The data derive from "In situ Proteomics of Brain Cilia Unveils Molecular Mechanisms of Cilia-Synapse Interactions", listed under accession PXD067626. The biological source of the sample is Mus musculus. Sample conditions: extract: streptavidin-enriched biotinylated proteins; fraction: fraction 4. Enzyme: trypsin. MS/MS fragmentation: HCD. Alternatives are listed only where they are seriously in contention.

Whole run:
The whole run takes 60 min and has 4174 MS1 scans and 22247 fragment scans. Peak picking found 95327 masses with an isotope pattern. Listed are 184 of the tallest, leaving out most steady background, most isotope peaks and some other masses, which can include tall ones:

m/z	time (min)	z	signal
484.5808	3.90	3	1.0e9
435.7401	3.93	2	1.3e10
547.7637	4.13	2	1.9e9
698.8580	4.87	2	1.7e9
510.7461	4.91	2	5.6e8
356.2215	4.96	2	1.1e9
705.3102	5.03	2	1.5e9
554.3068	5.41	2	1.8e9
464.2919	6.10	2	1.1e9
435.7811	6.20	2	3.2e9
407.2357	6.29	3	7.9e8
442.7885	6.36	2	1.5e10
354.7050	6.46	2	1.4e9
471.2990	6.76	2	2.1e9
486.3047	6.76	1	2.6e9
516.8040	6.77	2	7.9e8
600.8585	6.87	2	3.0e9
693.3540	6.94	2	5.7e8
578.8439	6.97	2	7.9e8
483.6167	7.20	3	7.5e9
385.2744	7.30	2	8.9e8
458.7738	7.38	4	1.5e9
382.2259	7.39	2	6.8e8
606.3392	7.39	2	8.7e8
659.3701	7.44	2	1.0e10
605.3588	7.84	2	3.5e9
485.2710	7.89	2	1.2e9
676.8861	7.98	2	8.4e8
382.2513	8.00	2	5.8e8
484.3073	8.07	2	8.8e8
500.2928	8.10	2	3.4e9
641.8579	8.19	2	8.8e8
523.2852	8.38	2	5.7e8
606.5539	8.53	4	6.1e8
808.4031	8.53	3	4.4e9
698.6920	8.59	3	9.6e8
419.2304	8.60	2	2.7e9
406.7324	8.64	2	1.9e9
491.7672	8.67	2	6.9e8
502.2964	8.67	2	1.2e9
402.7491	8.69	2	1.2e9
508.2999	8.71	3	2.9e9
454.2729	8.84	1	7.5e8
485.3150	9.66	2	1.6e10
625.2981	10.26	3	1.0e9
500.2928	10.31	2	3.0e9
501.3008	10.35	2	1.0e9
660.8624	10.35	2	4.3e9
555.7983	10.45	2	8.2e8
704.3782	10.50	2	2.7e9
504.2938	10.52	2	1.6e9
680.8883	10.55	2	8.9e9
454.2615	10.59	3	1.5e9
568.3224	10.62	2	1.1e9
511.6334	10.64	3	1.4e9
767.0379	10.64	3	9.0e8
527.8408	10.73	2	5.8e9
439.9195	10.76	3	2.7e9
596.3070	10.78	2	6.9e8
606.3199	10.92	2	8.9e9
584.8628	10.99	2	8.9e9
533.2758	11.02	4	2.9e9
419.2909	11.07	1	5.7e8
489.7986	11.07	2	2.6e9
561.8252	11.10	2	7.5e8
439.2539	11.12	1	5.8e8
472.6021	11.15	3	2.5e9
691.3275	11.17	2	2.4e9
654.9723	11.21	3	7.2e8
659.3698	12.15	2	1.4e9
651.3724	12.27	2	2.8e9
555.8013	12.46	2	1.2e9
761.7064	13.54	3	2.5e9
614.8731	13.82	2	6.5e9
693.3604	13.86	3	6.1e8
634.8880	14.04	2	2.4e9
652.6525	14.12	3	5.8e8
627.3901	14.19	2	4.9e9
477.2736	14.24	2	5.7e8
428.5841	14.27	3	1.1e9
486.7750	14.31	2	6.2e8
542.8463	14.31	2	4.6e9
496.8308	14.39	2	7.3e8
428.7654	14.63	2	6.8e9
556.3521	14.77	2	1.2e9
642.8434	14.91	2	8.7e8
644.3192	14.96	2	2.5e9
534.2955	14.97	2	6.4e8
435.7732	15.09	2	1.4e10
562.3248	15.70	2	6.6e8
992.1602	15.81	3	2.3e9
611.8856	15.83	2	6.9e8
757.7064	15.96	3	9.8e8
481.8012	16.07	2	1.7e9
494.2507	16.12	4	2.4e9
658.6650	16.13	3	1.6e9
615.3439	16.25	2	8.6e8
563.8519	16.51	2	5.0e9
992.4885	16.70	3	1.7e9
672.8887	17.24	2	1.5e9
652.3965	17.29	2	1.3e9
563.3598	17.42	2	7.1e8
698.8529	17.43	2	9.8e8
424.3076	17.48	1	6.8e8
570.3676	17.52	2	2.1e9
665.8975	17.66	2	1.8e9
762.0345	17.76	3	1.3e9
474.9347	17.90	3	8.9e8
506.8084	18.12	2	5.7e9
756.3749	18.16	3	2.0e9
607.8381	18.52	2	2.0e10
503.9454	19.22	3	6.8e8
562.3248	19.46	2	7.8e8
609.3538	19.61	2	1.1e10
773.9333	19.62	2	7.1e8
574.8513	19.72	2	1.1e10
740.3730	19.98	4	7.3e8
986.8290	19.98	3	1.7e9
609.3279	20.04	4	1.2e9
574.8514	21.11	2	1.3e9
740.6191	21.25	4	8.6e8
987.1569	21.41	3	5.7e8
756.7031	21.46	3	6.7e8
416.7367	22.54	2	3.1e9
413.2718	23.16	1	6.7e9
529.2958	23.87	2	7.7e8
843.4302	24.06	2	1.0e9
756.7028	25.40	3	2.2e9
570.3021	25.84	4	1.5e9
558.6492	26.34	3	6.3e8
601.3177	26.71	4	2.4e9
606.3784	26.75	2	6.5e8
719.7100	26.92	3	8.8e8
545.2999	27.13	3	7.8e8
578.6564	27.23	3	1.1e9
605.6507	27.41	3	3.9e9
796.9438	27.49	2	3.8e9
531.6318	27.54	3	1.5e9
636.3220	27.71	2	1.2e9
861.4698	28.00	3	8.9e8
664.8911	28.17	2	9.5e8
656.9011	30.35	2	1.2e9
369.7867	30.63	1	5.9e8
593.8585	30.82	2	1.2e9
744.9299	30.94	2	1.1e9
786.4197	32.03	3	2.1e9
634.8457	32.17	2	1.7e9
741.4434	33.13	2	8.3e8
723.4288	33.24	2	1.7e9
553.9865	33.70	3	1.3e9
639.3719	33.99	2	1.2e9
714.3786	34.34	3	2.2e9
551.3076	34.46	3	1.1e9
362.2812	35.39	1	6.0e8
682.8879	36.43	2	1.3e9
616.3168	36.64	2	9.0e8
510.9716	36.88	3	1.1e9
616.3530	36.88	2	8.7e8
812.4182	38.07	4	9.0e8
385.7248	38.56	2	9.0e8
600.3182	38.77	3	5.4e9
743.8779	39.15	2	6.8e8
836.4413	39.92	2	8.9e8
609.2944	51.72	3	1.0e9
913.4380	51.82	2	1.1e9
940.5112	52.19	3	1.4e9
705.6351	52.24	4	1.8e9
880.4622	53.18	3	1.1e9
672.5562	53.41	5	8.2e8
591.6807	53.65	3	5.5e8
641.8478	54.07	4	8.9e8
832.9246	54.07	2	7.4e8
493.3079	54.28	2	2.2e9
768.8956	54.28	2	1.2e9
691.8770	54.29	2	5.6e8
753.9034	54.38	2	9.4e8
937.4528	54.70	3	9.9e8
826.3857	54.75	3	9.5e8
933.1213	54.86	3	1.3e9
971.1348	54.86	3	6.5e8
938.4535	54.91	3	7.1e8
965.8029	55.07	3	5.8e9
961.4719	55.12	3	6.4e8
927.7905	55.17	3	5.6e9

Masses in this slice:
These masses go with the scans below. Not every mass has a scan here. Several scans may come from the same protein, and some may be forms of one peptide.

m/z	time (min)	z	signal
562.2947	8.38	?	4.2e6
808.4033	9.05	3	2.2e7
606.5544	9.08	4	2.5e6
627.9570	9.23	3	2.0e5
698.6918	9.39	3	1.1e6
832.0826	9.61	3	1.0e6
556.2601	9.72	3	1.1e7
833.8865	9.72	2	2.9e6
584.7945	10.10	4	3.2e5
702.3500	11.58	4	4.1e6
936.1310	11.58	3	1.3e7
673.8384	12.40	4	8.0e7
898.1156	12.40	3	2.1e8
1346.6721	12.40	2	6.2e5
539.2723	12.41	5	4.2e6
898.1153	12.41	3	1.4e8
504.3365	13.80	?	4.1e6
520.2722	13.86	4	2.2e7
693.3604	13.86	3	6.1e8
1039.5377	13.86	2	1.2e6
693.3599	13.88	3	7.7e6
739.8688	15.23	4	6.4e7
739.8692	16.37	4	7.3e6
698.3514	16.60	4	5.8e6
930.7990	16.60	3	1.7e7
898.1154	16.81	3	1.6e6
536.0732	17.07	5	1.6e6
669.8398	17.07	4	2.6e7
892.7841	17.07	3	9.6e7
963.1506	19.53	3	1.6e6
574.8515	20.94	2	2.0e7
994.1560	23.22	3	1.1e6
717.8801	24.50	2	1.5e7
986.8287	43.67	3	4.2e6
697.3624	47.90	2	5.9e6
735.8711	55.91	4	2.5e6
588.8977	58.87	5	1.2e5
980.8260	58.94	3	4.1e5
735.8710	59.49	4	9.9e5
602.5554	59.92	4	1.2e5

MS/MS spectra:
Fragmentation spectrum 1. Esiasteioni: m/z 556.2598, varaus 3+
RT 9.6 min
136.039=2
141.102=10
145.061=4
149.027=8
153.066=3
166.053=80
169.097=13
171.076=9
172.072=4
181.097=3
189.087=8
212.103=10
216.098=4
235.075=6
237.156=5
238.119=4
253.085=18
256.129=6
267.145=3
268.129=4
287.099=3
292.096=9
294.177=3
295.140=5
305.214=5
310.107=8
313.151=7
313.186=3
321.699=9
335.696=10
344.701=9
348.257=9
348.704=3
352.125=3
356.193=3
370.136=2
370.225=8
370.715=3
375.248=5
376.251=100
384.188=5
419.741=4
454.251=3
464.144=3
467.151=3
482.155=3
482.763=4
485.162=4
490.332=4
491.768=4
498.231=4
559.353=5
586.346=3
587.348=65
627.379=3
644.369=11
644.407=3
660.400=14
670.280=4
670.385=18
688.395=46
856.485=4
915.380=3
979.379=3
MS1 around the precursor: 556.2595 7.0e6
Peptide call: [TMTpro]-APNTPASGANGDGSM[Oxidation]
Estimated probability: 0.99
Protein: Protease 1 (P15636, Achromobacter lyticus), a common contaminant
What each peak is: 376.251 -> b1, 166.053 -> y1, 587.348 -> b3, 688.395 -> b4, 253.085 -> y2, 670.385 -> b4-H2O, 660.400 -> a4, 169.097 -> internal-PA, 141.102 -> internal-PA-CO, 212.103 -> internal-PN, 292.096 -> y3-H2O, 348.257 -> a1, 189.087 -> y2-CH4SO, 310.107 -> y3, 313.151 -> internal-PNT, 235.075 -> y2-H2O, 256.129 -> internal-PAS, 559.353 -> a3, 384.188 -> internal-NTPA, 295.140 -> internal-PNT-H2O, 305.214 -> cleaved tag, 498.231 -> internal-PASGAN, 145.061 -> internal-SG, 856.485 -> b6, 238.119 -> internal-PAS-H2O, 172.072 -> internal-NG, 216.098 -> internal-NT, 464.144 -> y5-H2O, 482.155 -> y5, 287.099 -> internal-NGD, 915.380 -> y11-CH4SO, 979.379 -> y11

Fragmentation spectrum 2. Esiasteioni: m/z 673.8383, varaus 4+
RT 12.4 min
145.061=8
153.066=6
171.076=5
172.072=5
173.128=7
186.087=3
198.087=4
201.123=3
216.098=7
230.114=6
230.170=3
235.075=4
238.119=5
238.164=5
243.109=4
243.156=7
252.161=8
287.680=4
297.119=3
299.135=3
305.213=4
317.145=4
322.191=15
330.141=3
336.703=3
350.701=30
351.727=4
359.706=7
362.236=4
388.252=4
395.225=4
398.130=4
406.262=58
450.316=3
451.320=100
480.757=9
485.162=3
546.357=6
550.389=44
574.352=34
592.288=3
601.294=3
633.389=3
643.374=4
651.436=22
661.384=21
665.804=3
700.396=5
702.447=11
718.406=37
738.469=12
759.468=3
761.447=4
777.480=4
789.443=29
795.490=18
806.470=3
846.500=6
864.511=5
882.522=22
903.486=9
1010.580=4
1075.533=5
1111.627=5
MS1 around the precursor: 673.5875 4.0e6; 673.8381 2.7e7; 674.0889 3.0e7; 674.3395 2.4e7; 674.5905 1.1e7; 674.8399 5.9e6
Peptide call: [TMTpro]-TPASGANGDGSM[Oxidation]SQTQSGSTVK[TMTpro]
Estimated probability: 0.99
Protein: Protease 1 (P15636, Achromobacter lyticus), a common contaminant
What each peak is: 451.320 -> y1, 406.262 -> b1, 550.389 -> y2, 718.406 -> b5, 574.352 -> b3, 789.443 -> b6, 882.522 -> y6, 651.436 -> y3, 661.384 -> b4, 795.490 -> y5, 738.469 -> y4, 903.486 -> b7, 145.061 -> internal-SG, 173.128 -> internal-TV-CO, 216.098 -> internal-SQ, 546.357 -> a3, 230.114 -> internal-QT, 1111.627 -> y8, 1075.533 -> b9, 172.072 -> internal-NG, 700.396 -> b5-H2O, 864.511 -> y6-H2O, 317.145 -> internal-SQT, 305.213 -> cleaved tag, 761.447 -> a6, 198.087 -> internal-SQ-H2O, 243.109 -> internal-GAN, 777.480 -> y5-H2O, 1010.580 -> y7, 643.374 -> b4-H2O, 235.075 -> internal-SM[Oxidation], 330.141 -> internal-SGAN, 201.123 -> internal-TV, 299.135 -> internal-SQT-H2O, 186.087 -> internal-AN, 633.389 -> a4

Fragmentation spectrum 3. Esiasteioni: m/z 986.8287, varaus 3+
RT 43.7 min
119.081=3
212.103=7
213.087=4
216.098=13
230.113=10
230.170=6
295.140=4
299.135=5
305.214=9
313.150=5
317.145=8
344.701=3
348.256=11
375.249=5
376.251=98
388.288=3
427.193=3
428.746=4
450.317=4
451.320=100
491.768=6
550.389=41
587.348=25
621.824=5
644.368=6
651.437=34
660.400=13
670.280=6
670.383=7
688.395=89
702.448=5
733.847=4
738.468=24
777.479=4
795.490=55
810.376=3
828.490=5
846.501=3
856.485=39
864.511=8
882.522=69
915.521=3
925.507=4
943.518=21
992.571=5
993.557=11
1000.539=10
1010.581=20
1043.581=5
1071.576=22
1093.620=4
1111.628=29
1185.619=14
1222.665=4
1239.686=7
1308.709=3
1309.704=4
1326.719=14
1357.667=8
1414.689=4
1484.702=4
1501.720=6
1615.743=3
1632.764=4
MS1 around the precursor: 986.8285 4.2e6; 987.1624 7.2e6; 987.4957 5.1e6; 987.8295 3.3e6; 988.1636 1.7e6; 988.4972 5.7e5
Against scan 2, this peptide measures about 266.14 Da heavier. Shared peaks include scan 2's y1, y2, y3, y4, y5, y6, y7 and y8.
Peptide call: [TMTpro]-APNTPASGANGDGSMSQTQSGSTVK[TMTpro]
Estimated probability: 0.99
Protein: Protease 1 (P15636, Achromobacter lyticus), a common contaminant
What each peak is: 451.320 -> y1, 376.251 -> b1, 688.395 -> b4, 882.522 -> y6, 795.490 -> y5, 550.389 -> y2, 856.485 -> b6, 651.437 -> y3, 1111.628 -> y8, 587.348 -> b3, 738.468 -> y4, 1071.576 -> b9, 943.518 -> b7, 1010.581 -> y7, 1326.719 -> y10, 1185.619 -> b10, 216.098 -> internal-NT, 660.400 -> a4, 993.557 -> y7-NH3, 348.256 -> a1, 1000.539 -> b8, 230.113 -> internal-QT, 305.214 -> cleaved tag, 317.145 -> internal-SQT, 1357.667 -> b12, 864.511 -> y6-H2O, 670.383 -> b4-H2O, 212.103 -> internal-PN, 1239.686 -> y9, 1501.720 -> b14, 992.571 -> y7-H2O, 828.490 -> a6, 299.135 -> internal-SQT-H2O, 1043.581 -> a9, 313.150 -> internal-PNT, 777.479 -> y5-H2O, 1632.764 -> b15, 1484.702 -> b14-NH3, 1222.665 -> y9-NH3, 1093.620 -> y8-H2O, 925.507 -> b7-H2O, 295.140 -> internal-PNT-H2O, 1309.704 -> y10-NH3, 1414.689 -> b13, 1308.709 -> y10-H2O, 1615.743 -> b15-NH3, 915.521 -> a7

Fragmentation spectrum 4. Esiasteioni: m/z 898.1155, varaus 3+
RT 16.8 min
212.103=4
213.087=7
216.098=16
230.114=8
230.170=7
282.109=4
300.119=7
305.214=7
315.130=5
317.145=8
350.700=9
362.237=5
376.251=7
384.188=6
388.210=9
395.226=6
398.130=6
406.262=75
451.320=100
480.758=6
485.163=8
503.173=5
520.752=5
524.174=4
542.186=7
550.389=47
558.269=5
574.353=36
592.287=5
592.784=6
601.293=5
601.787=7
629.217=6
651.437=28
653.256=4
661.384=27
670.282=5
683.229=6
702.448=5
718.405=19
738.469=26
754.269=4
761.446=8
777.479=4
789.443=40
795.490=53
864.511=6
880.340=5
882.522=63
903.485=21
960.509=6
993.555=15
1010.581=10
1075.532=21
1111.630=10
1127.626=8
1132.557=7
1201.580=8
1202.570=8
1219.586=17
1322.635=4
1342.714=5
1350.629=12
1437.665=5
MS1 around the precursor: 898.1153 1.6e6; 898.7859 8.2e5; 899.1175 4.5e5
The same neutral mass as scan 2, at another charge, but 4 min later. The peaks in common include scan 2's y1, y2, y3, y4, y5, y6, y7 and y8.
Peptide call: [TMTpro]-TPASGANGDGSM[Oxidation]SQTQSGSTVK[TMTpro]
Estimated probability: 0.99
Protein: Protease 1 (P15636, Achromobacter lyticus), a common contaminant
What each peak is: 451.320 -> y1, 406.262 -> b1, 882.522 -> y6, 795.490 -> y5, 550.389 -> y2, 789.443 -> b6, 574.353 -> b3, 651.437 -> y3, 661.384 -> b4, 738.469 -> y4, 903.485 -> b7, 1075.532 -> b9, 718.405 -> b5, 1219.586 -> b11, 216.098 -> internal-SQ, 993.555 -> y7-NH3, 1010.581 -> y7, 1111.630 -> y8, 1202.570 -> b11-NH3, 230.114 -> internal-QT, 1201.580 -> b11-H2O, 761.446 -> a6, 317.145 -> internal-SQT, 1132.557 -> b10, 305.214 -> cleaved tag, 384.188 -> internal-PASGA, 864.511 -> y6-H2O, 960.509 -> b8, 212.103 -> internal-QT-H2O, 777.479 -> y5-H2O

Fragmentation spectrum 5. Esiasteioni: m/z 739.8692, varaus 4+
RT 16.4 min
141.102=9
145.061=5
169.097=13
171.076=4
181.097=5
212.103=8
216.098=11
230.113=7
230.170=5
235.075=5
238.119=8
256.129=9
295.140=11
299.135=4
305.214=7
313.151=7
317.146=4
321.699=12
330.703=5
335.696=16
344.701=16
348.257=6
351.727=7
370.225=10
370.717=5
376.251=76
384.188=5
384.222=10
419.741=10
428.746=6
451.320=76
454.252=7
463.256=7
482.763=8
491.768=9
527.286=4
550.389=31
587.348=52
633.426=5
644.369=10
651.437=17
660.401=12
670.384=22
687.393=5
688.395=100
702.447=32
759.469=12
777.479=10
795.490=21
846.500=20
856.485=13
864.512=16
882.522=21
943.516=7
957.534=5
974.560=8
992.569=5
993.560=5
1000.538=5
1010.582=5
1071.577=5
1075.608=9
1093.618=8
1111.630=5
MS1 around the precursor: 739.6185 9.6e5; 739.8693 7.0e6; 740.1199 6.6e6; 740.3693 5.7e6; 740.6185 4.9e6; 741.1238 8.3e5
Peptide call: unassigned

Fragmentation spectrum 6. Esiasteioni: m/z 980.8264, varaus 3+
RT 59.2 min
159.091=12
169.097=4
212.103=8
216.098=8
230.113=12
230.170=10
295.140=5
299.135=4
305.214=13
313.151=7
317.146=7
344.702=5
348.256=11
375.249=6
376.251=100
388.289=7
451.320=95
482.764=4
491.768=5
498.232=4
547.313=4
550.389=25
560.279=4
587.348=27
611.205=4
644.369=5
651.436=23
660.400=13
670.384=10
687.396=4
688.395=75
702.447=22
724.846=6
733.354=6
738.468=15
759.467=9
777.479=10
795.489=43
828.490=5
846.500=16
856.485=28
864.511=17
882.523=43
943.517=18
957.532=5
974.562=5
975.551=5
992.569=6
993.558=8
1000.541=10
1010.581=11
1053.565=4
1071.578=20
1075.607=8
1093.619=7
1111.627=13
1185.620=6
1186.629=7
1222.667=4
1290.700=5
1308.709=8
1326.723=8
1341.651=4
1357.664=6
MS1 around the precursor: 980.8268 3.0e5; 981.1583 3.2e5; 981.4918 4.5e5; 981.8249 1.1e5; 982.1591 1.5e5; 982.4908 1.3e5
Peptide call: no reliable match

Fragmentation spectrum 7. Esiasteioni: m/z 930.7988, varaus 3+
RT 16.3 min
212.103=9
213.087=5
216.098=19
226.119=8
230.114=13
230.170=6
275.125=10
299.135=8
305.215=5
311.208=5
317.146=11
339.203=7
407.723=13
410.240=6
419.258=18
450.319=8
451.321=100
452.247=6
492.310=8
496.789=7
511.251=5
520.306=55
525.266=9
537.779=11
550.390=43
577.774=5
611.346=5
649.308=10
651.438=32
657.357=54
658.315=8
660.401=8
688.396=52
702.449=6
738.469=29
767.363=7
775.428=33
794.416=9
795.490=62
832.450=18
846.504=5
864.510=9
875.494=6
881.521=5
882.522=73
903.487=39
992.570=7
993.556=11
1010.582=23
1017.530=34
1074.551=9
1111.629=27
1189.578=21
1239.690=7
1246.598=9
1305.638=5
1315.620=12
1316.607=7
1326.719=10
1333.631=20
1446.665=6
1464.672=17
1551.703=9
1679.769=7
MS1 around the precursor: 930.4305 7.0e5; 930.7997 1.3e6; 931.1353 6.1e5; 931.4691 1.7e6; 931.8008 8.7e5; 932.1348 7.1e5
Against scan 3, this peptide measures about 168.09 Da lighter. Shared peaks include scan 3's y3, y4, y5, y6, y7, y8, y9 and y10. Shifted by that mass: scan 3's b3 to 419.258 (b1 here), b4 to 520.306 (b2 here), b6 to 688.396 (b4 here), b7 to 775.428 (b5 here), b8 to 832.450 (b6 here).
Peptide call: [TMTpro]-NTPASGANGDGSMSQTQSGSTVK[TMTpro]
Estimated probability: 0.99
Protein: Protease 1 (P15636, Achromobacter lyticus), a common contaminant
What each peak is: 451.321 -> y1, 882.522 -> y6, 795.490 -> y5, 520.306 -> b2, 688.396 -> b4, 550.390 -> y2, 903.487 -> b7, 1017.530 -> b8, 775.428 -> b5, 651.438 -> y3, 738.469 -> y4, 1111.629 -> y8, 1010.582 -> y7, 1189.578 -> b10, 1333.631 -> b12, 216.098 -> internal-SQ, 832.450 -> b6, 419.258 -> b1, 1464.672 -> b13, 230.114 -> internal-QT, 1315.620 -> b12-H2O, 317.146 -> internal-SQT, 993.556 -> y7-NH3, 1326.719 -> y10, 1074.551 -> b9, 864.510 -> y6-H2O, 1246.598 -> b11, 1551.703 -> b14, 212.103 -> internal-QT-H2O, 299.135 -> internal-SQT-H2O, 660.401 -> a4, 492.310 -> a2, 992.570 -> y7-H2O, 1316.607 -> b12-NH3, 1239.690 -> y9, 496.789 -> y7-H2O++, 1679.769 -> b15, 1446.665 -> b13-H2O, 875.494 -> a7, 611.346 -> y9-H2O++, 305.215 -> cleaved tag, 1305.638 -> a12

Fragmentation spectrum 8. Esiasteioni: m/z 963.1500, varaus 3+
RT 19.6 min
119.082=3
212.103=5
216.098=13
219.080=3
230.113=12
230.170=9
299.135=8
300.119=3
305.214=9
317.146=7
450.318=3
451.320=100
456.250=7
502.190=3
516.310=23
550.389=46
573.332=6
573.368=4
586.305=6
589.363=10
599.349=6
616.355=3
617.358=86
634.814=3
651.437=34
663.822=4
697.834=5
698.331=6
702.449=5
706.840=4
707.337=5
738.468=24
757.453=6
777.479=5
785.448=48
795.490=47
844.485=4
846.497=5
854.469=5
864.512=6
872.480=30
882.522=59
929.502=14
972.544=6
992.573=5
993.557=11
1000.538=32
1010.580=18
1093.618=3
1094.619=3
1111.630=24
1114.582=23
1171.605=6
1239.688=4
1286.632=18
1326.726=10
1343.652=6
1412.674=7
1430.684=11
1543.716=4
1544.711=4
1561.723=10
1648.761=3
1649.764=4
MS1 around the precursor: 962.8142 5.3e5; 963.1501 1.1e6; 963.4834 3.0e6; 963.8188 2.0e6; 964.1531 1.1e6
Compared with scan 3, this peptide measures about 71.04 Da lighter. Recurring here: that scan's y3, y4, y5, y6, y7, y8, y9 and y10. Moved by the same mass: that scan's b3 to 516.310 (b2 here), b4 to 617.358 (b3 here), b6 to 785.448 (b5 here), b7 to 872.480 (b6 here), b8 to 929.502 (b7 here).
Peptide call: [TMTpro]-PNTPASGANGDGSMSQTQSGSTVK[TMTpro]
Estimated probability: 0.99
Protein: Protease 1 (P15636, Achromobacter lyticus), a common contaminant
What each peak is: 451.320 -> y1, 617.358 -> b3, 882.522 -> y6, 785.448 -> b5, 795.490 -> y5, 550.389 -> y2, 651.437 -> y3, 1000.538 -> b8, 872.480 -> b6, 738.468 -> y4, 1111.630 -> y8, 1114.582 -> b9, 516.310 -> b2, 1286.632 -> b11, 1010.580 -> y7, 929.502 -> b7, 216.098 -> internal-NT, 230.113 -> internal-QT, 1430.684 -> b13, 993.557 -> y7-NH3, 1326.726 -> y10, 1561.723 -> b14, 589.363 -> a3, 305.214 -> cleaved tag, 299.135 -> internal-SQT-H2O, 317.146 -> internal-SQT, 1412.674 -> b13-H2O, 757.453 -> a5, 864.512 -> y6-H2O, 1171.605 -> b10, 1343.652 -> b12, 972.544 -> a8, 599.349 -> b3-H2O, 777.479 -> y5-H2O, 992.573 -> y7-H2O, 212.103 -> internal-QT-H2O, 854.469 -> b6-H2O, 1544.711 -> b14-NH3, 1239.688 -> y9, 1543.716 -> b14-H2O, 1649.764 -> b15 iso1, 844.485 -> a6, 219.080 -> internal-SM, 1094.619 -> y8-H2O iso1, 1093.618 -> y8-H2O, 1648.761 -> b15

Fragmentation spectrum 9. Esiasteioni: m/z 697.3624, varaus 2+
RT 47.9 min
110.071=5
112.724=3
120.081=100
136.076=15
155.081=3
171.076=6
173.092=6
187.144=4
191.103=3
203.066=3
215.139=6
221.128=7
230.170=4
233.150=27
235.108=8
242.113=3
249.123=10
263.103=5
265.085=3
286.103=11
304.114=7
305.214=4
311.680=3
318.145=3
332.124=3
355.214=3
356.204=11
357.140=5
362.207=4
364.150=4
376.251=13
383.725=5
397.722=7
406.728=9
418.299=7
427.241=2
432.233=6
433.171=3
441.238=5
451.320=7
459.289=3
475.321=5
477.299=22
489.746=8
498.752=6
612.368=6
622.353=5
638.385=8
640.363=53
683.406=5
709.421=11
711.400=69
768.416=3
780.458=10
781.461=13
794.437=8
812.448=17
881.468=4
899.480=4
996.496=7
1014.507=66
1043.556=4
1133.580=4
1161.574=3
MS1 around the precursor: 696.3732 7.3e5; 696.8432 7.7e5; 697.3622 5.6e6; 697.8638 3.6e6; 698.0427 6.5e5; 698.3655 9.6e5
Peptide call: [TMTpro]-ATYATSDFTL
Estimated probability: 0.99
Protein: Protease 1 (P15636, Achromobacter lyticus), a common contaminant
What each peak is: 120.081 -> imm. F, 711.400 -> b4, 1014.507 -> b7, 640.363 -> b3, 233.150 -> y2, 477.299 -> b2, 812.448 -> b5, 136.076 -> imm. Y, 376.251 -> b1, 286.103 -> internal-TSD-H2O, 249.123 -> internal-FT, 235.108 -> internal-YA, 794.437 -> b5-H2O, 221.128 -> internal-FT-CO, 304.114 -> internal-TSD, 996.496 -> b7-H2O, 215.139 -> y2-H2O, 173.092 -> internal-AT, 612.368 -> a3, 622.353 -> b3-H2O, 263.103 -> internal-DF, 683.406 -> a4, 362.207 -> y3-H2O, 899.480 -> b6, 305.214 -> cleaved tag, 881.468 -> b6-H2O, 364.150 -> internal-DFT, 1133.580 -> a8, 459.289 -> b2-H2O, 203.066 -> internal-SD, 1161.574 -> b8, 155.081 -> internal-AT-H2O

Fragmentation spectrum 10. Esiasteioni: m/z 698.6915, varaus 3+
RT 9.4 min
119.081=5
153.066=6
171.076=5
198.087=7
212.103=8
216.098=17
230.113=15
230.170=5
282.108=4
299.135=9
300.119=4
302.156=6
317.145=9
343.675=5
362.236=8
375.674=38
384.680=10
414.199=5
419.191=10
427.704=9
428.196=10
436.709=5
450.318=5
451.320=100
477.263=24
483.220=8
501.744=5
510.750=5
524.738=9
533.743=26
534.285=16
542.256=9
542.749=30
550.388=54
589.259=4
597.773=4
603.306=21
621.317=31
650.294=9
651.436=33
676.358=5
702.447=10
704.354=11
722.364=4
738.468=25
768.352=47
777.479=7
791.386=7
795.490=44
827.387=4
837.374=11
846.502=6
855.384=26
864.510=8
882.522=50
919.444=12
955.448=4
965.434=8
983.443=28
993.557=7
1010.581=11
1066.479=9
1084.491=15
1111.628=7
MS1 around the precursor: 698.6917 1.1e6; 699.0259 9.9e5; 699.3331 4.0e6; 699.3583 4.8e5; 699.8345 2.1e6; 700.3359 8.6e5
Against scan 2, the neutral mass is about 598.27 Da lighter. The peaks in common include scan 2's y1, y2, y3, y4, y5, y6, y7 and y8. Moved by the same mass: that scan's b9 to 477.263 (b2 here).
Peptide call: [TMTpro]-GDGSM[Oxidation]SQTQSGSTVK[TMTpro]
Estimated probability: 0.99
Protein: Protease 1 (P15636, Achromobacter lyticus), a common contaminant
What each peak is: 451.320 -> y1, 550.388 -> y2, 882.522 -> y6, 768.352 -> b5, 795.490 -> y5, 651.436 -> y3, 621.317 -> b4, 983.443 -> b7, 855.384 -> b6, 738.468 -> y4, 477.263 -> b2, 603.306 -> b4-H2O, 216.098 -> internal-SQ, 534.285 -> b3, 230.113 -> internal-QT, 1084.491 -> b8, 919.444 -> b7-CH4SO, 837.374 -> b6-H2O, 1010.581 -> y7, 704.354 -> b5-CH4SO, 299.135 -> internal-SQT-H2O, 317.145 -> internal-SQT, 1066.479 -> b8-H2O, 965.434 -> b7-H2O, 212.103 -> internal-QT-H2O, 864.510 -> y6-H2O, 362.236 -> b1, 1111.628 -> y8, 198.087 -> internal-SQ-H2O, 791.386 -> b6-CH4SO, 777.479 -> y5-H2O, 993.557 -> y7-NH3, 955.448 -> a7, 827.387 -> a6

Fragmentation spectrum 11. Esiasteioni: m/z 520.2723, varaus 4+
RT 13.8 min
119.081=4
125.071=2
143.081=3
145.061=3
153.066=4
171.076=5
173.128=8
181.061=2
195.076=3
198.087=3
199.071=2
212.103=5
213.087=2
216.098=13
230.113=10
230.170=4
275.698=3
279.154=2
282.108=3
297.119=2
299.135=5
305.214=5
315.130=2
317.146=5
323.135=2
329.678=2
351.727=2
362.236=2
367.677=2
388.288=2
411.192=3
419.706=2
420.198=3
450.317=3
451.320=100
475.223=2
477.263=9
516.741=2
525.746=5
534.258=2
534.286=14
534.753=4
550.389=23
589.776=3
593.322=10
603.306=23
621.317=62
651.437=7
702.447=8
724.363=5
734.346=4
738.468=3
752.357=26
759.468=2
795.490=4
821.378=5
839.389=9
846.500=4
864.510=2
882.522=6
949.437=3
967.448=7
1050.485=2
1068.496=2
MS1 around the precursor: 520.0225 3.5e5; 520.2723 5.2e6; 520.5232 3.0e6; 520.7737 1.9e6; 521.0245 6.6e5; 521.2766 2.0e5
Against scan 10, the neutral mass is about 15.99 Da lighter. The peaks in common include scan 10's b3, b4, y1, y2, y3, y4, y5 and y6. Moved by the same mass: that scan's b5 to 752.357, b6 to 839.389, b7 to 967.448, b8 to 1068.496.
Peptide call: [TMTpro]-GDGSMSQTQSGSTVK[TMTpro]
Estimated probability: 0.99
Protein: Protease 1 (P15636, Achromobacter lyticus), a common contaminant
What each peak is: 451.320 -> y1, 621.317 -> b4, 752.357 -> b5, 550.389 -> y2, 603.306 -> b4-H2O, 534.286 -> b3, 216.098 -> internal-SQ, 230.113 -> internal-QT, 593.322 -> a4, 839.389 -> b6, 477.263 -> b2, 967.448 -> b7, 651.437 -> y3, 882.522 -> y6, 821.378 -> b6-H2O, 724.363 -> a5, 212.103 -> internal-QT-H2O, 299.135 -> internal-SQT-H2O, 317.146 -> internal-SQT, 305.214 -> cleaved tag, 795.490 -> y5, 734.346 -> b5-H2O, 198.087 -> internal-SQ-H2O, 275.698 -> y2++, 145.061 -> internal-GS, 738.468 -> y4, 949.437 -> b7-H2O, 1050.485 -> b8-H2O, 1068.496 -> b8, 362.236 -> b1, 864.510 -> y6-H2O

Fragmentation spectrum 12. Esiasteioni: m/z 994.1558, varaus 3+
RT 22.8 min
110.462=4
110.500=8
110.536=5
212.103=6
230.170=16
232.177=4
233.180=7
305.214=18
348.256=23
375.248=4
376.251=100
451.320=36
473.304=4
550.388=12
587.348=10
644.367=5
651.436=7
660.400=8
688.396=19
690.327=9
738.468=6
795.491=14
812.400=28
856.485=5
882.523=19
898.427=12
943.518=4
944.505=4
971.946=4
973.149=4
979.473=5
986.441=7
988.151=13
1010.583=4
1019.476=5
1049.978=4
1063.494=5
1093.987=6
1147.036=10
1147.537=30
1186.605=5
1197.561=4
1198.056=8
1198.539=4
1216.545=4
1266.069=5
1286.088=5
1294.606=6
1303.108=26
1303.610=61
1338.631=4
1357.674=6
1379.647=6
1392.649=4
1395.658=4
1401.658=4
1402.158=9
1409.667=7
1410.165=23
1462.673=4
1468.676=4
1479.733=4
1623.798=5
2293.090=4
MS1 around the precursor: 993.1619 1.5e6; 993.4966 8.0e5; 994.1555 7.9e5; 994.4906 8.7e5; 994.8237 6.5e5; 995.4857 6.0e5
Peptide call: unidentified

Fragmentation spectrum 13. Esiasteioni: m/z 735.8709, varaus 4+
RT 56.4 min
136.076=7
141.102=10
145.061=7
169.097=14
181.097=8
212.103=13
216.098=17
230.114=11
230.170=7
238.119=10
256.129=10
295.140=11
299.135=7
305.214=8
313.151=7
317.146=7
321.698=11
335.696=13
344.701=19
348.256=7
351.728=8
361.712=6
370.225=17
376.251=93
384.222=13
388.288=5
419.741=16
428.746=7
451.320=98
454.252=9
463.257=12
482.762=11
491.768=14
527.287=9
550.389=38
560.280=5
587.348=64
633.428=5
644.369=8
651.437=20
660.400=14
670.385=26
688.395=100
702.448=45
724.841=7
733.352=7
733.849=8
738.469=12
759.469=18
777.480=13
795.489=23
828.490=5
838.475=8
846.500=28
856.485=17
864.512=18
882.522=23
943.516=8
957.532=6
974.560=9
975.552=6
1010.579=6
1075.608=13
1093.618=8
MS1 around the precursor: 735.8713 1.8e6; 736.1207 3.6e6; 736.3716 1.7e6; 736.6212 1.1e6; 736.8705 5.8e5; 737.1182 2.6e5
Peptide call: no peptide assigned

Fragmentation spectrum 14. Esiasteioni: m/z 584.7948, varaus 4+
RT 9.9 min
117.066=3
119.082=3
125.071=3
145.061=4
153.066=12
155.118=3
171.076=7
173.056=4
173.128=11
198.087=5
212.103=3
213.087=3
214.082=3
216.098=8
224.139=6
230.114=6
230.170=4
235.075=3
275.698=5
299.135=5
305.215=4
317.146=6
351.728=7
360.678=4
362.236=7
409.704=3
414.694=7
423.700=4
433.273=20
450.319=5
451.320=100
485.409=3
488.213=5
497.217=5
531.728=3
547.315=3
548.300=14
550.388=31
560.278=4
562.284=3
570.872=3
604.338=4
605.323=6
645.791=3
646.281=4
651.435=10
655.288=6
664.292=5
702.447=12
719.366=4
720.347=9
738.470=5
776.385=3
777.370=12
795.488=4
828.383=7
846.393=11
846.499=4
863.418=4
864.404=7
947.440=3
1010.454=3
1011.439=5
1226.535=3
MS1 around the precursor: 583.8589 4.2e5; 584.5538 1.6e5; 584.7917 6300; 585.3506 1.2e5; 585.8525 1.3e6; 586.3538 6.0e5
Against scan 10, the neutral mass is about 242.10 Da heavier. Shared peaks include that scan's b1, y1, y2, y3, y4 and y5. Shifted by that mass: that scan's b2 to 719.366 (b5 here), b3 to 776.385 (b6 here), b4 to 863.418 (b7 here), b5 to 1010.454 (b8 here).
Peptide call: [TMTpro]-GANGDGSM[Oxidation]SQTQSGSTVK[TMTpro]
Estimated probability: 0.99
Protein: Protease 1 (P15636, Achromobacter lyticus), a common contaminant
What each peak is: 451.320 -> y1, 550.388 -> y2, 433.273 -> b2, 846.393 -> b7-NH3, 651.435 -> y3, 216.098 -> internal-SQ, 362.236 -> b1, 230.114 -> internal-QT, 317.146 -> internal-SQT, 275.698 -> y2++, 198.087 -> internal-SQ-H2O, 299.135 -> internal-SQT-H2O, 738.470 -> y4, 719.366 -> b5, 863.418 -> b7, 305.215 -> cleaved tag, 795.488 -> y5, 145.061 -> internal-GS, 173.056 -> internal-GD, 604.338 -> b4, 547.315 -> b3, 235.075 -> internal-SM[Oxidation], 117.066 -> internal-GS-CO, 212.103 -> internal-QT-H2O, 776.385 -> b6, 1010.454 -> b8

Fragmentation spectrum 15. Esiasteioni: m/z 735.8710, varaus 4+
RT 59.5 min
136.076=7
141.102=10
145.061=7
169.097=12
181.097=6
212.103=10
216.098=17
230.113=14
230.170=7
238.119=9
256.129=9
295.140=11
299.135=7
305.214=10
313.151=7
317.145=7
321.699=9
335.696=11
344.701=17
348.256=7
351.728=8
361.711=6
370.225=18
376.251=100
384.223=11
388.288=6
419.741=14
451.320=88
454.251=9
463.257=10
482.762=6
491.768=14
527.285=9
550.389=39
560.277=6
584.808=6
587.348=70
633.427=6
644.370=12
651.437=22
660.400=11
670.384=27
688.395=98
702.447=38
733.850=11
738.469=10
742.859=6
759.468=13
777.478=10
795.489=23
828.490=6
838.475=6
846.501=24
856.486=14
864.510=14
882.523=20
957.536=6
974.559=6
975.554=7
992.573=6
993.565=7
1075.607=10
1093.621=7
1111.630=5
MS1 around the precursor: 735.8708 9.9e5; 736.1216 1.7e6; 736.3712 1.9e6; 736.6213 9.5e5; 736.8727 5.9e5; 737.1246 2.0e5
Peptide call: [TMTpro]-APNTPAS[Dehydrated]GANGDGSMSQTQSGSTVK[TMTpro]
Estimated probability: 0.30
Protein: Protease 1 (P15636, Achromobacter lyticus), a common contaminant, if the peptide is right
What each peak is: 376.251 -> b1, 688.395 -> b4, 451.320 -> y1, 587.348 -> b3, 550.389 -> y2, 670.384 -> b4-H2O, 795.489 -> y5, 651.437 -> y3, 882.523 -> y6, 216.098 -> internal-NT, 864.510 -> y6-H2O, 856.486 -> b6, 230.113 -> internal-QT, 169.097 -> internal-PA, 660.400 -> a4, 295.140 -> internal-PAS[Dehydrated]G, 738.469 -> y4, 212.103 -> internal-PN, 305.214 -> cleaved tag, 141.102 -> internal-PA-CO, 777.478 -> y5-H2O, 238.119 -> internal-PAS[Dehydrated], 299.135 -> internal-SQT-H2O, 145.061 -> internal-GS, 317.145 -> internal-SQT, 313.151 -> internal-PNT, 1093.621 -> y8-H2O, 348.256 -> a1, 633.427 -> y3-H2O, 838.475 -> b6-H2O, 992.573 -> y7-H2O, 828.490 -> a6, 1111.630 -> y8

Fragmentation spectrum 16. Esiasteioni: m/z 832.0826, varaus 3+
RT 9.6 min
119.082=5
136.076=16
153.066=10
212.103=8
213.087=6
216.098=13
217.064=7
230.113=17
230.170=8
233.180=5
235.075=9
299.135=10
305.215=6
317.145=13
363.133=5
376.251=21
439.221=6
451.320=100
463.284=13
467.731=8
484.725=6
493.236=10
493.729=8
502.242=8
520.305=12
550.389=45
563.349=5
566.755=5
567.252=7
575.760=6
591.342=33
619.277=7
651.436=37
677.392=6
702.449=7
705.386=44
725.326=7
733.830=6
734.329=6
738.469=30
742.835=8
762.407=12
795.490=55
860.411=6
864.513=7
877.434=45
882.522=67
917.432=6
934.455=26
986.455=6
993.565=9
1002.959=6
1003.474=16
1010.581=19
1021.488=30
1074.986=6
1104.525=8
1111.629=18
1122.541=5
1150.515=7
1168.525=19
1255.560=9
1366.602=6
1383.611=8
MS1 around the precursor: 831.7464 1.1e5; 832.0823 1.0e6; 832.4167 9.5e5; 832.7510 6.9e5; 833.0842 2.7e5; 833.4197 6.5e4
Compared with scan 14, this peptide measures about 158.08 Da heavier. The peaks in common include scan 14's y1, y2, y3, y4 and y5. Shifted by that mass: that scan's b1 to 520.305 (b3 here), b2 to 591.342 (b4 here), b3 to 705.386 (b5 here), b4 to 762.407 (b6 here), b5 to 877.434 (b7 here).
Peptide call: [TMTpro]-ASGANGDGSM[Oxidation]SQTQSGSTVK[TMTpro]
Estimated probability: 0.99
Protein: Protease 1 (P15636, Achromobacter lyticus), a common contaminant
What each peak is: 451.320 -> y1, 882.522 -> y6, 795.490 -> y5, 550.389 -> y2, 877.434 -> b7, 705.386 -> b5, 651.436 -> y3, 591.342 -> b4, 738.469 -> y4, 1021.488 -> b9, 934.455 -> b8, 376.251 -> b1, 1168.525 -> b10, 1010.581 -> y7, 1111.629 -> y8, 230.113 -> internal-QT, 1003.474 -> b9-H2O, 317.145 -> internal-SQT, 463.284 -> b2, 216.098 -> internal-SQ, 762.407 -> b6, 520.305 -> b3, 299.135 -> internal-SQT-H2O, 1255.560 -> b11, 235.075 -> internal-SM[Oxidation], 212.103 -> internal-QT-H2O, 1104.525 -> b10-CH4SO, 1383.611 -> b12, 217.064 -> internal-SM[Oxidation]-H2O, 1150.515 -> b10-H2O, 864.513 -> y6-H2O, 860.411 -> b7-NH3, 305.215 -> cleaved tag, 677.392 -> a5, 917.432 -> b8-NH3, 563.349 -> a4, 363.133 -> internal-M[Oxidation]SQ

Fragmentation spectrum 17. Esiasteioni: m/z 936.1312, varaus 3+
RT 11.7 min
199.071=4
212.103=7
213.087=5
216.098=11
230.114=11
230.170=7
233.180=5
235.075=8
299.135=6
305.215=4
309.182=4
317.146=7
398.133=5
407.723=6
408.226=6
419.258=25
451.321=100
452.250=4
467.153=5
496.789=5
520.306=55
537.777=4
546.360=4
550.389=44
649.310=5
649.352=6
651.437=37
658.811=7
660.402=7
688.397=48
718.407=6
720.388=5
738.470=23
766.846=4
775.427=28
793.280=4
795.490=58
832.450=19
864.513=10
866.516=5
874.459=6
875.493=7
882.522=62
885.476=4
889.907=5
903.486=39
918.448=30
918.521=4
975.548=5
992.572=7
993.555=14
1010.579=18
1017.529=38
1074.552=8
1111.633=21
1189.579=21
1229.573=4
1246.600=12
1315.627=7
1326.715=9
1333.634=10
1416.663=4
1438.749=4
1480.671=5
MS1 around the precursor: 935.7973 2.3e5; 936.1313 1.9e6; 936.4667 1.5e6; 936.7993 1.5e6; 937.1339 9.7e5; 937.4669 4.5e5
Against scan 7, this peptide measures about 16.00 Da heavier. Shared peaks include scan 7's y2, y3, y4, y5, y6, y7, y8 and y10. Moved by the same mass: that scan's b13 to 1480.671.
Peptide call: [TMTpro]-NTPASGANGDGSM[Oxidation]SQTQSGSTVK[TMTpro]
Estimated probability: 0.99
Protein: Protease 1 (P15636, Achromobacter lyticus), a common contaminant
What each peak is: 451.321 -> y1, 882.522 -> y6, 795.490 -> y5, 520.306 -> b2, 688.397 -> b4, 550.389 -> y2, 903.486 -> b7, 1017.529 -> b8, 651.437 -> y3, 775.427 -> b5, 419.258 -> b1, 738.470 -> y4, 1189.579 -> b10, 1111.633 -> y8, 832.450 -> b6, 1010.579 -> y7, 993.555 -> y7-NH3, 1246.600 -> b11, 216.098 -> internal-SQ, 230.114 -> internal-QT, 864.513 -> y6-H2O, 1333.634 -> b12, 1326.715 -> y10, 1074.552 -> b9, 235.075 -> internal-SM[Oxidation], 1315.627 -> b12-H2O, 875.493 -> a7, 660.402 -> a4, 212.103 -> internal-QT-H2O, 992.572 -> y7-H2O, 317.146 -> internal-SQT, 299.135 -> internal-SQT-H2O, 1480.671 -> b13, 496.789 -> y7-H2O++, 885.476 -> b7-H2O, 305.215 -> cleaved tag, 1229.573 -> b11-NH3, 1416.663 -> b13-CH4SO

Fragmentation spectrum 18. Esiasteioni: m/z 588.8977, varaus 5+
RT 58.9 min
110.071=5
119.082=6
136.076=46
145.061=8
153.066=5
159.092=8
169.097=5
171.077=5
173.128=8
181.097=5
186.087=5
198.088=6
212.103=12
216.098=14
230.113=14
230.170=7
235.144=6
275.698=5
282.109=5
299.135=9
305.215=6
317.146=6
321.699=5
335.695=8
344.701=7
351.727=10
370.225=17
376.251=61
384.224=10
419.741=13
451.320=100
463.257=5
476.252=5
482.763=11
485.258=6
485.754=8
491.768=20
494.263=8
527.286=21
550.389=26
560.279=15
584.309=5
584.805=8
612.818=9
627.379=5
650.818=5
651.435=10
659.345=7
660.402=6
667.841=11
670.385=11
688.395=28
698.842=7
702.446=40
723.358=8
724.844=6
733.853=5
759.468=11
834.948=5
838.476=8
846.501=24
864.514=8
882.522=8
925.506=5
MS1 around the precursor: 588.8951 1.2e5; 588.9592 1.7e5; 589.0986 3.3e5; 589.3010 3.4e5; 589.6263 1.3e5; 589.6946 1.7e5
Peptide call: none found

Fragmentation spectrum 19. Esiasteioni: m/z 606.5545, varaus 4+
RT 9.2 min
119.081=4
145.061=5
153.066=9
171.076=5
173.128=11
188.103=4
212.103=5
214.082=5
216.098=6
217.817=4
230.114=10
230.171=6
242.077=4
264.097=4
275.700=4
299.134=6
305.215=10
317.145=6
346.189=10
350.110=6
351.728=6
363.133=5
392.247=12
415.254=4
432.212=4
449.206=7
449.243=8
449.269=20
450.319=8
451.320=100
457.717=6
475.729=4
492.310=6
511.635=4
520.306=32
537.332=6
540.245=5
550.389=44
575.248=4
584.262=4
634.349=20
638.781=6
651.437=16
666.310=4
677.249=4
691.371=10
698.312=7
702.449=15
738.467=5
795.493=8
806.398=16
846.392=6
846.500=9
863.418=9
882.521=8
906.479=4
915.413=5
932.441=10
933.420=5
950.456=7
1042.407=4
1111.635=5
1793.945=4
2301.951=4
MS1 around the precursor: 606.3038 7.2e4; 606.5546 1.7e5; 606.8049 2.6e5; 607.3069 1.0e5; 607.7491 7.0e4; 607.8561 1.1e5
Relative to scan 16, the neutral mass is about 71.04 Da lighter. Shared peaks include scan 16's y1, y2, y3, y4, y5, y6 and y8. Shifted by that mass: scan 16's b2 to 392.247 (b1 here), b3 to 449.269 (b2 here), b4 to 520.306 (b3 here), b5 to 634.349 (b4 here), b6 to 691.371 (b5 here).
Peptide call: [TMTpro]-SGANGDGSM[Oxidation]SQTQSGSTVK[TMTpro]
Estimated probability: 0.99
Protein: Protease 1 (P15636, Achromobacter lyticus), a common contaminant
What each peak is: 451.320 -> y1, 550.389 -> y2, 520.306 -> b3, 449.269 -> b2, 634.349 -> b4, 651.437 -> y3, 806.398 -> b6, 392.247 -> b1, 932.441 -> b8-H2O, 230.114 -> internal-QT, 691.371 -> b5, 305.215 -> cleaved tag, 863.418 -> b7, 795.493 -> y5, 882.521 -> y6, 950.456 -> b8, 299.134 -> internal-SQT-H2O, 317.145 -> internal-SQT, 492.310 -> a3, 846.392 -> b7-NH3, 216.098 -> internal-SQ, 145.061 -> internal-GS, 1111.635 -> y8, 738.467 -> y4, 212.103 -> internal-QT-H2O, 933.420 -> b8-NH3, 363.133 -> internal-M[Oxidation]SQ, 188.103 -> internal-SQ-CO, 275.700 -> y2++

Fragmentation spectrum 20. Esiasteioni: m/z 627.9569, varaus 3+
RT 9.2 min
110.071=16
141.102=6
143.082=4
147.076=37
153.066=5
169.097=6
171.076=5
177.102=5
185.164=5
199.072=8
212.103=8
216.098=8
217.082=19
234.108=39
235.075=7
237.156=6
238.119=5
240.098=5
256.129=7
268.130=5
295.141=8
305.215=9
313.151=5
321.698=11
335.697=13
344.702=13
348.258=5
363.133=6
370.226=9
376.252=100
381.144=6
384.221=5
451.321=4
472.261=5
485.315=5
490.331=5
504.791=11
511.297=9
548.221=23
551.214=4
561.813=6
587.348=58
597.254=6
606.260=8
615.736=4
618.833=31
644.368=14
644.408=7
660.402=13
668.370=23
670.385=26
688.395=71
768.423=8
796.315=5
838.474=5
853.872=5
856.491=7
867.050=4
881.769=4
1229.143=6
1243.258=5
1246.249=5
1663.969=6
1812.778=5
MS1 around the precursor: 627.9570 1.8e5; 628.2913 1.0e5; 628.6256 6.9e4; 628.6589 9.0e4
Relative to scan 1, this peptide measures about 215.09 Da heavier. The peaks in common include that scan's b1, b3, b4 and b6. Moved by the same mass: scan 1's y1 to 381.144 (y3 here).
Peptide call: [TMTpro]-APNTPASGANGDGSM[Oxidation]SQ
Estimated probability: 0.90
Protein: Protease 1 (P15636, Achromobacter lyticus), a common contaminant
What each peak is: 376.252 -> b1, 688.395 -> b4, 587.348 -> b3, 234.108 -> y2, 147.076 -> y1, 670.385 -> b4-H2O, 217.082 -> y2-NH3, 660.402 -> a4, 305.215 -> cleaved tag, 768.423 -> b5-NH3, 295.141 -> internal-PNT-H2O, 216.098 -> y2-H2O, 212.103 -> internal-PN, 256.129 -> internal-PAS, 856.491 -> b6, 235.075 -> internal-SM[Oxidation], 169.097 -> internal-PA, 363.133 -> y3-H2O, 381.144 -> y3, 141.102 -> internal-PA-CO, 838.474 -> b6-H2O, 348.258 -> a1, 238.119 -> internal-PAS-H2O, 313.151 -> internal-PNT

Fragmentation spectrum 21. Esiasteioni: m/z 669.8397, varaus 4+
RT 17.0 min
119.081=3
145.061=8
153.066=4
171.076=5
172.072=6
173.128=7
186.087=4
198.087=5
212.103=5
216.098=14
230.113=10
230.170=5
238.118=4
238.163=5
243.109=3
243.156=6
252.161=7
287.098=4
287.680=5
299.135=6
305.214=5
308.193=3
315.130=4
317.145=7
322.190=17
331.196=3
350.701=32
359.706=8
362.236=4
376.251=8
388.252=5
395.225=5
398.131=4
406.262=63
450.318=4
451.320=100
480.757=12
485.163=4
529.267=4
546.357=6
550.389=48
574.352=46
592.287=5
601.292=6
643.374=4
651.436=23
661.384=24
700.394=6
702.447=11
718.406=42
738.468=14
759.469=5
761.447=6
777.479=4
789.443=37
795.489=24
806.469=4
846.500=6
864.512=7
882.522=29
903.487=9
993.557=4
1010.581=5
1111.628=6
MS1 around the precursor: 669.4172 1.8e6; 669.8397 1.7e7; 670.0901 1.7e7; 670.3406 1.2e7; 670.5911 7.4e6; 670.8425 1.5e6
Against scan 2, this peptide measures about 15.99 Da lighter. The peaks in common include that scan's y1, y2, y3, y4, y5, y6, y7 and y8.
Peptide call: [TMTpro]-TPASGANGDGSMSQTQSGSTVK[TMTpro]
Estimated probability: 0.99
Protein: Protease 1 (P15636, Achromobacter lyticus), a common contaminant
What each peak is: 451.320 -> y1, 406.262 -> b1, 550.389 -> y2, 574.352 -> b3, 718.406 -> b5, 789.443 -> b6, 882.522 -> y6, 661.384 -> b4, 795.489 -> y5, 651.436 -> y3, 216.098 -> internal-SQ, 738.468 -> y4, 230.113 -> internal-QT, 903.487 -> b7, 145.061 -> internal-SG, 864.512 -> y6-H2O, 317.145 -> internal-SQT, 299.135 -> internal-SQT-H2O, 1111.628 -> y8, 172.072 -> internal-NG, 761.447 -> a6, 546.357 -> a3, 700.394 -> b5-H2O, 212.103 -> internal-QT-H2O, 1010.581 -> y7, 305.214 -> cleaved tag, 198.087 -> internal-SQ-H2O, 993.557 -> y7-NH3, 287.098 -> internal-NGD, 186.087 -> internal-AN, 643.374 -> b4-H2O, 777.479 -> y5-H2O, 243.109 -> internal-GAN

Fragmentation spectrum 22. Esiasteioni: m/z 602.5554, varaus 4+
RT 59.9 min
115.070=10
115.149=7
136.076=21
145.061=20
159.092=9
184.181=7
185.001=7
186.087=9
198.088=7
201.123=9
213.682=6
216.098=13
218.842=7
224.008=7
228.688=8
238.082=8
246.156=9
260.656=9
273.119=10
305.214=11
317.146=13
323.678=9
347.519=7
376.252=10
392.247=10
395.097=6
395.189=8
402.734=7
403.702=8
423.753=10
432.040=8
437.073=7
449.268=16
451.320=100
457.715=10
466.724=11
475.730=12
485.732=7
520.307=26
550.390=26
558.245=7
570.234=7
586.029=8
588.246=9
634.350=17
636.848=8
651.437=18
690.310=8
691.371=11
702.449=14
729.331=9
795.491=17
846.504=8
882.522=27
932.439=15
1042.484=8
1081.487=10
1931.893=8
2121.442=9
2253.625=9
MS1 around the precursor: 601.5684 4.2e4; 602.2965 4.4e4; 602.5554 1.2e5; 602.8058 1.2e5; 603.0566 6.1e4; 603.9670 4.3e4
Compared with scan 19, this peptide measures about 16.00 Da lighter. Shared peaks include that scan's b3, b4, b5, y1, y2, y3, y5 and y6.
Peptide call: [TMTpro]-SGANGDGSMSQTQSGSTVK[TMTpro]
Estimated probability: 0.99
Protein: Protease 1 (P15636, Achromobacter lyticus), a common contaminant
What each peak is: 451.320 -> y1, 882.522 -> y6, 520.307 -> b3, 550.390 -> y2, 145.061 -> internal-GS, 651.437 -> y3, 634.350 -> b4, 795.491 -> y5, 449.268 -> b2, 932.439 -> b8-H2O, 216.098 -> internal-SQ, 317.146 -> internal-SQT, 305.214 -> cleaved tag, 691.371 -> b5, 1081.487 -> b9, 392.247 -> b1, 273.119 -> internal-QSG, 186.087 -> internal-AN, 201.123 -> internal-TV, 198.088 -> internal-SQ-H2O

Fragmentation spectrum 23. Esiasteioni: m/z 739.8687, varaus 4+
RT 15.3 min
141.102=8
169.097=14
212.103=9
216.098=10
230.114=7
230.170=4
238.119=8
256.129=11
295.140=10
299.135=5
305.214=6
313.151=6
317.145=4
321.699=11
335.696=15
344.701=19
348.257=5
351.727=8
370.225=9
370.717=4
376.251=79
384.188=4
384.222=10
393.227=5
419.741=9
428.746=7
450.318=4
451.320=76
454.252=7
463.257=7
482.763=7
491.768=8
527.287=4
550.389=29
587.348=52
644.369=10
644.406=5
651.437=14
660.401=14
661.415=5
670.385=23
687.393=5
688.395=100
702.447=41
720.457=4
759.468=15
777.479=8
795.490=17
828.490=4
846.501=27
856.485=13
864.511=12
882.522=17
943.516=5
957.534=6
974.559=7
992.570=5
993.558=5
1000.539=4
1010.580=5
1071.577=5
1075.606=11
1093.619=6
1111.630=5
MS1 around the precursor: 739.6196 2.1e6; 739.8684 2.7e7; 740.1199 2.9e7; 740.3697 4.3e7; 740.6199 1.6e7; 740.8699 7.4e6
Peptide call: no confident match

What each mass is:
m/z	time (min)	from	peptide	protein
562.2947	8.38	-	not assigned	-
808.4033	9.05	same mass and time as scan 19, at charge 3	[TMTpro]-SGANGDGSM[Oxidation]SQTQSGSTVK[TMTpro]	Protease 1 (P15636) of Achromobacter lyticus, a contaminant
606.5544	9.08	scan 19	[TMTpro]-SGANGDGSM[Oxidation]SQTQSGSTVK[TMTpro]	Protease 1 (P15636) of Achromobacter lyticus, a contaminant
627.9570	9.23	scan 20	[TMTpro]-APNTPASGANGDGSM[Oxidation]SQ	Protease 1 (P15636) of Achromobacter lyticus, a contaminant
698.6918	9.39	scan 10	[TMTpro]-GDGSM[Oxidation]SQTQSGSTVK[TMTpro]	Protease 1 (P15636) of Achromobacter lyticus, a contaminant
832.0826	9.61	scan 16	[TMTpro]-ASGANGDGSM[Oxidation]SQTQSGSTVK[TMTpro]	Protease 1 (P15636) of Achromobacter lyticus, a contaminant
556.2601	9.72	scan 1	[TMTpro]-APNTPASGANGDGSM[Oxidation]	Protease 1 (P15636) of Achromobacter lyticus, a contaminant
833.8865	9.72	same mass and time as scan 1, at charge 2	[TMTpro]-APNTPASGANGDGSM[Oxidation]	Protease 1 (P15636) of Achromobacter lyticus, a contaminant
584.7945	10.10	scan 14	[TMTpro]-GANGDGSM[Oxidation]SQTQSGSTVK[TMTpro]	Protease 1 (P15636) of Achromobacter lyticus, a contaminant
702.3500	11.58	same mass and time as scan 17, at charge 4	[TMTpro]-NTPASGANGDGSM[Oxidation]SQTQSGSTVK[TMTpro]	Protease 1 (P15636) of Achromobacter lyticus, a contaminant
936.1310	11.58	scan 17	[TMTpro]-NTPASGANGDGSM[Oxidation]SQTQSGSTVK[TMTpro]	Protease 1 (P15636) of Achromobacter lyticus, a contaminant
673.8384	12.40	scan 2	[TMTpro]-TPASGANGDGSM[Oxidation]SQTQSGSTVK[TMTpro]	Protease 1 (P15636) of Achromobacter lyticus, a contaminant
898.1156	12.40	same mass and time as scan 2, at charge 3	[TMTpro]-TPASGANGDGSM[Oxidation]SQTQSGSTVK[TMTpro]	Protease 1 (P15636) of Achromobacter lyticus, a contaminant
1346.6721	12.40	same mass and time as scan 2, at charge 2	[TMTpro]-TPASGANGDGSM[Oxidation]SQTQSGSTVK[TMTpro]	Protease 1 (P15636) of Achromobacter lyticus, a contaminant
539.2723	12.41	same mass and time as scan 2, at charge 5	[TMTpro]-TPASGANGDGSM[Oxidation]SQTQSGSTVK[TMTpro]	Protease 1 (P15636) of Achromobacter lyticus, a contaminant
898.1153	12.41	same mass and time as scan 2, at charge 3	[TMTpro]-TPASGANGDGSM[Oxidation]SQTQSGSTVK[TMTpro]	Protease 1 (P15636) of Achromobacter lyticus, a contaminant
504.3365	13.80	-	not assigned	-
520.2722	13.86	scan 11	[TMTpro]-GDGSMSQTQSGSTVK[TMTpro]	Protease 1 (P15636) of Achromobacter lyticus, a contaminant
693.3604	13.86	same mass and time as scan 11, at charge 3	[TMTpro]-GDGSMSQTQSGSTVK[TMTpro]	Protease 1 (P15636) of Achromobacter lyticus, a contaminant
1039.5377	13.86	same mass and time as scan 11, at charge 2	[TMTpro]-GDGSMSQTQSGSTVK[TMTpro]	Protease 1 (P15636) of Achromobacter lyticus, a contaminant
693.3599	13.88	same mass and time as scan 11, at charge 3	[TMTpro]-GDGSMSQTQSGSTVK[TMTpro]	Protease 1 (P15636) of Achromobacter lyticus, a contaminant
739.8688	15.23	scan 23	not assigned	-
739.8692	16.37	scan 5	not assigned	-
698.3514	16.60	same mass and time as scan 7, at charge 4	[TMTpro]-NTPASGANGDGSMSQTQSGSTVK[TMTpro]	Protease 1 (P15636) of Achromobacter lyticus, a contaminant
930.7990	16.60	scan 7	[TMTpro]-NTPASGANGDGSMSQTQSGSTVK[TMTpro]	Protease 1 (P15636) of Achromobacter lyticus, a contaminant
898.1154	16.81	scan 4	[TMTpro]-TPASGANGDGSM[Oxidation]SQTQSGSTVK[TMTpro]	Protease 1 (P15636) of Achromobacter lyticus, a contaminant
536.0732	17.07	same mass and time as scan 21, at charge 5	[TMTpro]-TPASGANGDGSMSQTQSGSTVK[TMTpro]	Protease 1 (P15636) of Achromobacter lyticus, a contaminant
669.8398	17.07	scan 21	[TMTpro]-TPASGANGDGSMSQTQSGSTVK[TMTpro]	Protease 1 (P15636) of Achromobacter lyticus, a contaminant
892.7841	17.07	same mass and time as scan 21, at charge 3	[TMTpro]-TPASGANGDGSMSQTQSGSTVK[TMTpro]	Protease 1 (P15636) of Achromobacter lyticus, a contaminant
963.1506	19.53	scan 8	[TMTpro]-PNTPASGANGDGSMSQTQSGSTVK[TMTpro]	Protease 1 (P15636) of Achromobacter lyticus, a contaminant
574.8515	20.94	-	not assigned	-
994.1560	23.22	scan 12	not assigned	-
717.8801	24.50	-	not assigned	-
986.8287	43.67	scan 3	[TMTpro]-APNTPASGANGDGSMSQTQSGSTVK[TMTpro]	Protease 1 (P15636) of Achromobacter lyticus, a contaminant
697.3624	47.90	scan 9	[TMTpro]-ATYATSDFTL	Protease 1 (P15636) of Achromobacter lyticus, a contaminant
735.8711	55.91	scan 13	not assigned	-
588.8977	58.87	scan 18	not assigned	-
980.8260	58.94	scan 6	not assigned	-
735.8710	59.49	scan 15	[TMTpro]-APNTPAS[Dehydrated]GANGDGSMSQTQSGSTVK[TMTpro] (only a guess)	Protease 1 (P15636) of Achromobacter lyticus, a contaminant, if the peptide is right
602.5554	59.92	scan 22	[TMTpro]-SGANGDGSMSQTQSGSTVK[TMTpro]	Protease 1 (P15636) of Achromobacter lyticus, a contaminant

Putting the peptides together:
- Scans 1, 2, 3, 4, 7, 8, 9, 10, 11, 14, 16, 17, 19, 20, 21 and 22: 11 peptides of Protease 1 (P15636, Achromobacter lyticus), a common contaminant. These scans cover residues 287-321 of its 653 residues. Scan 15 may belong here too.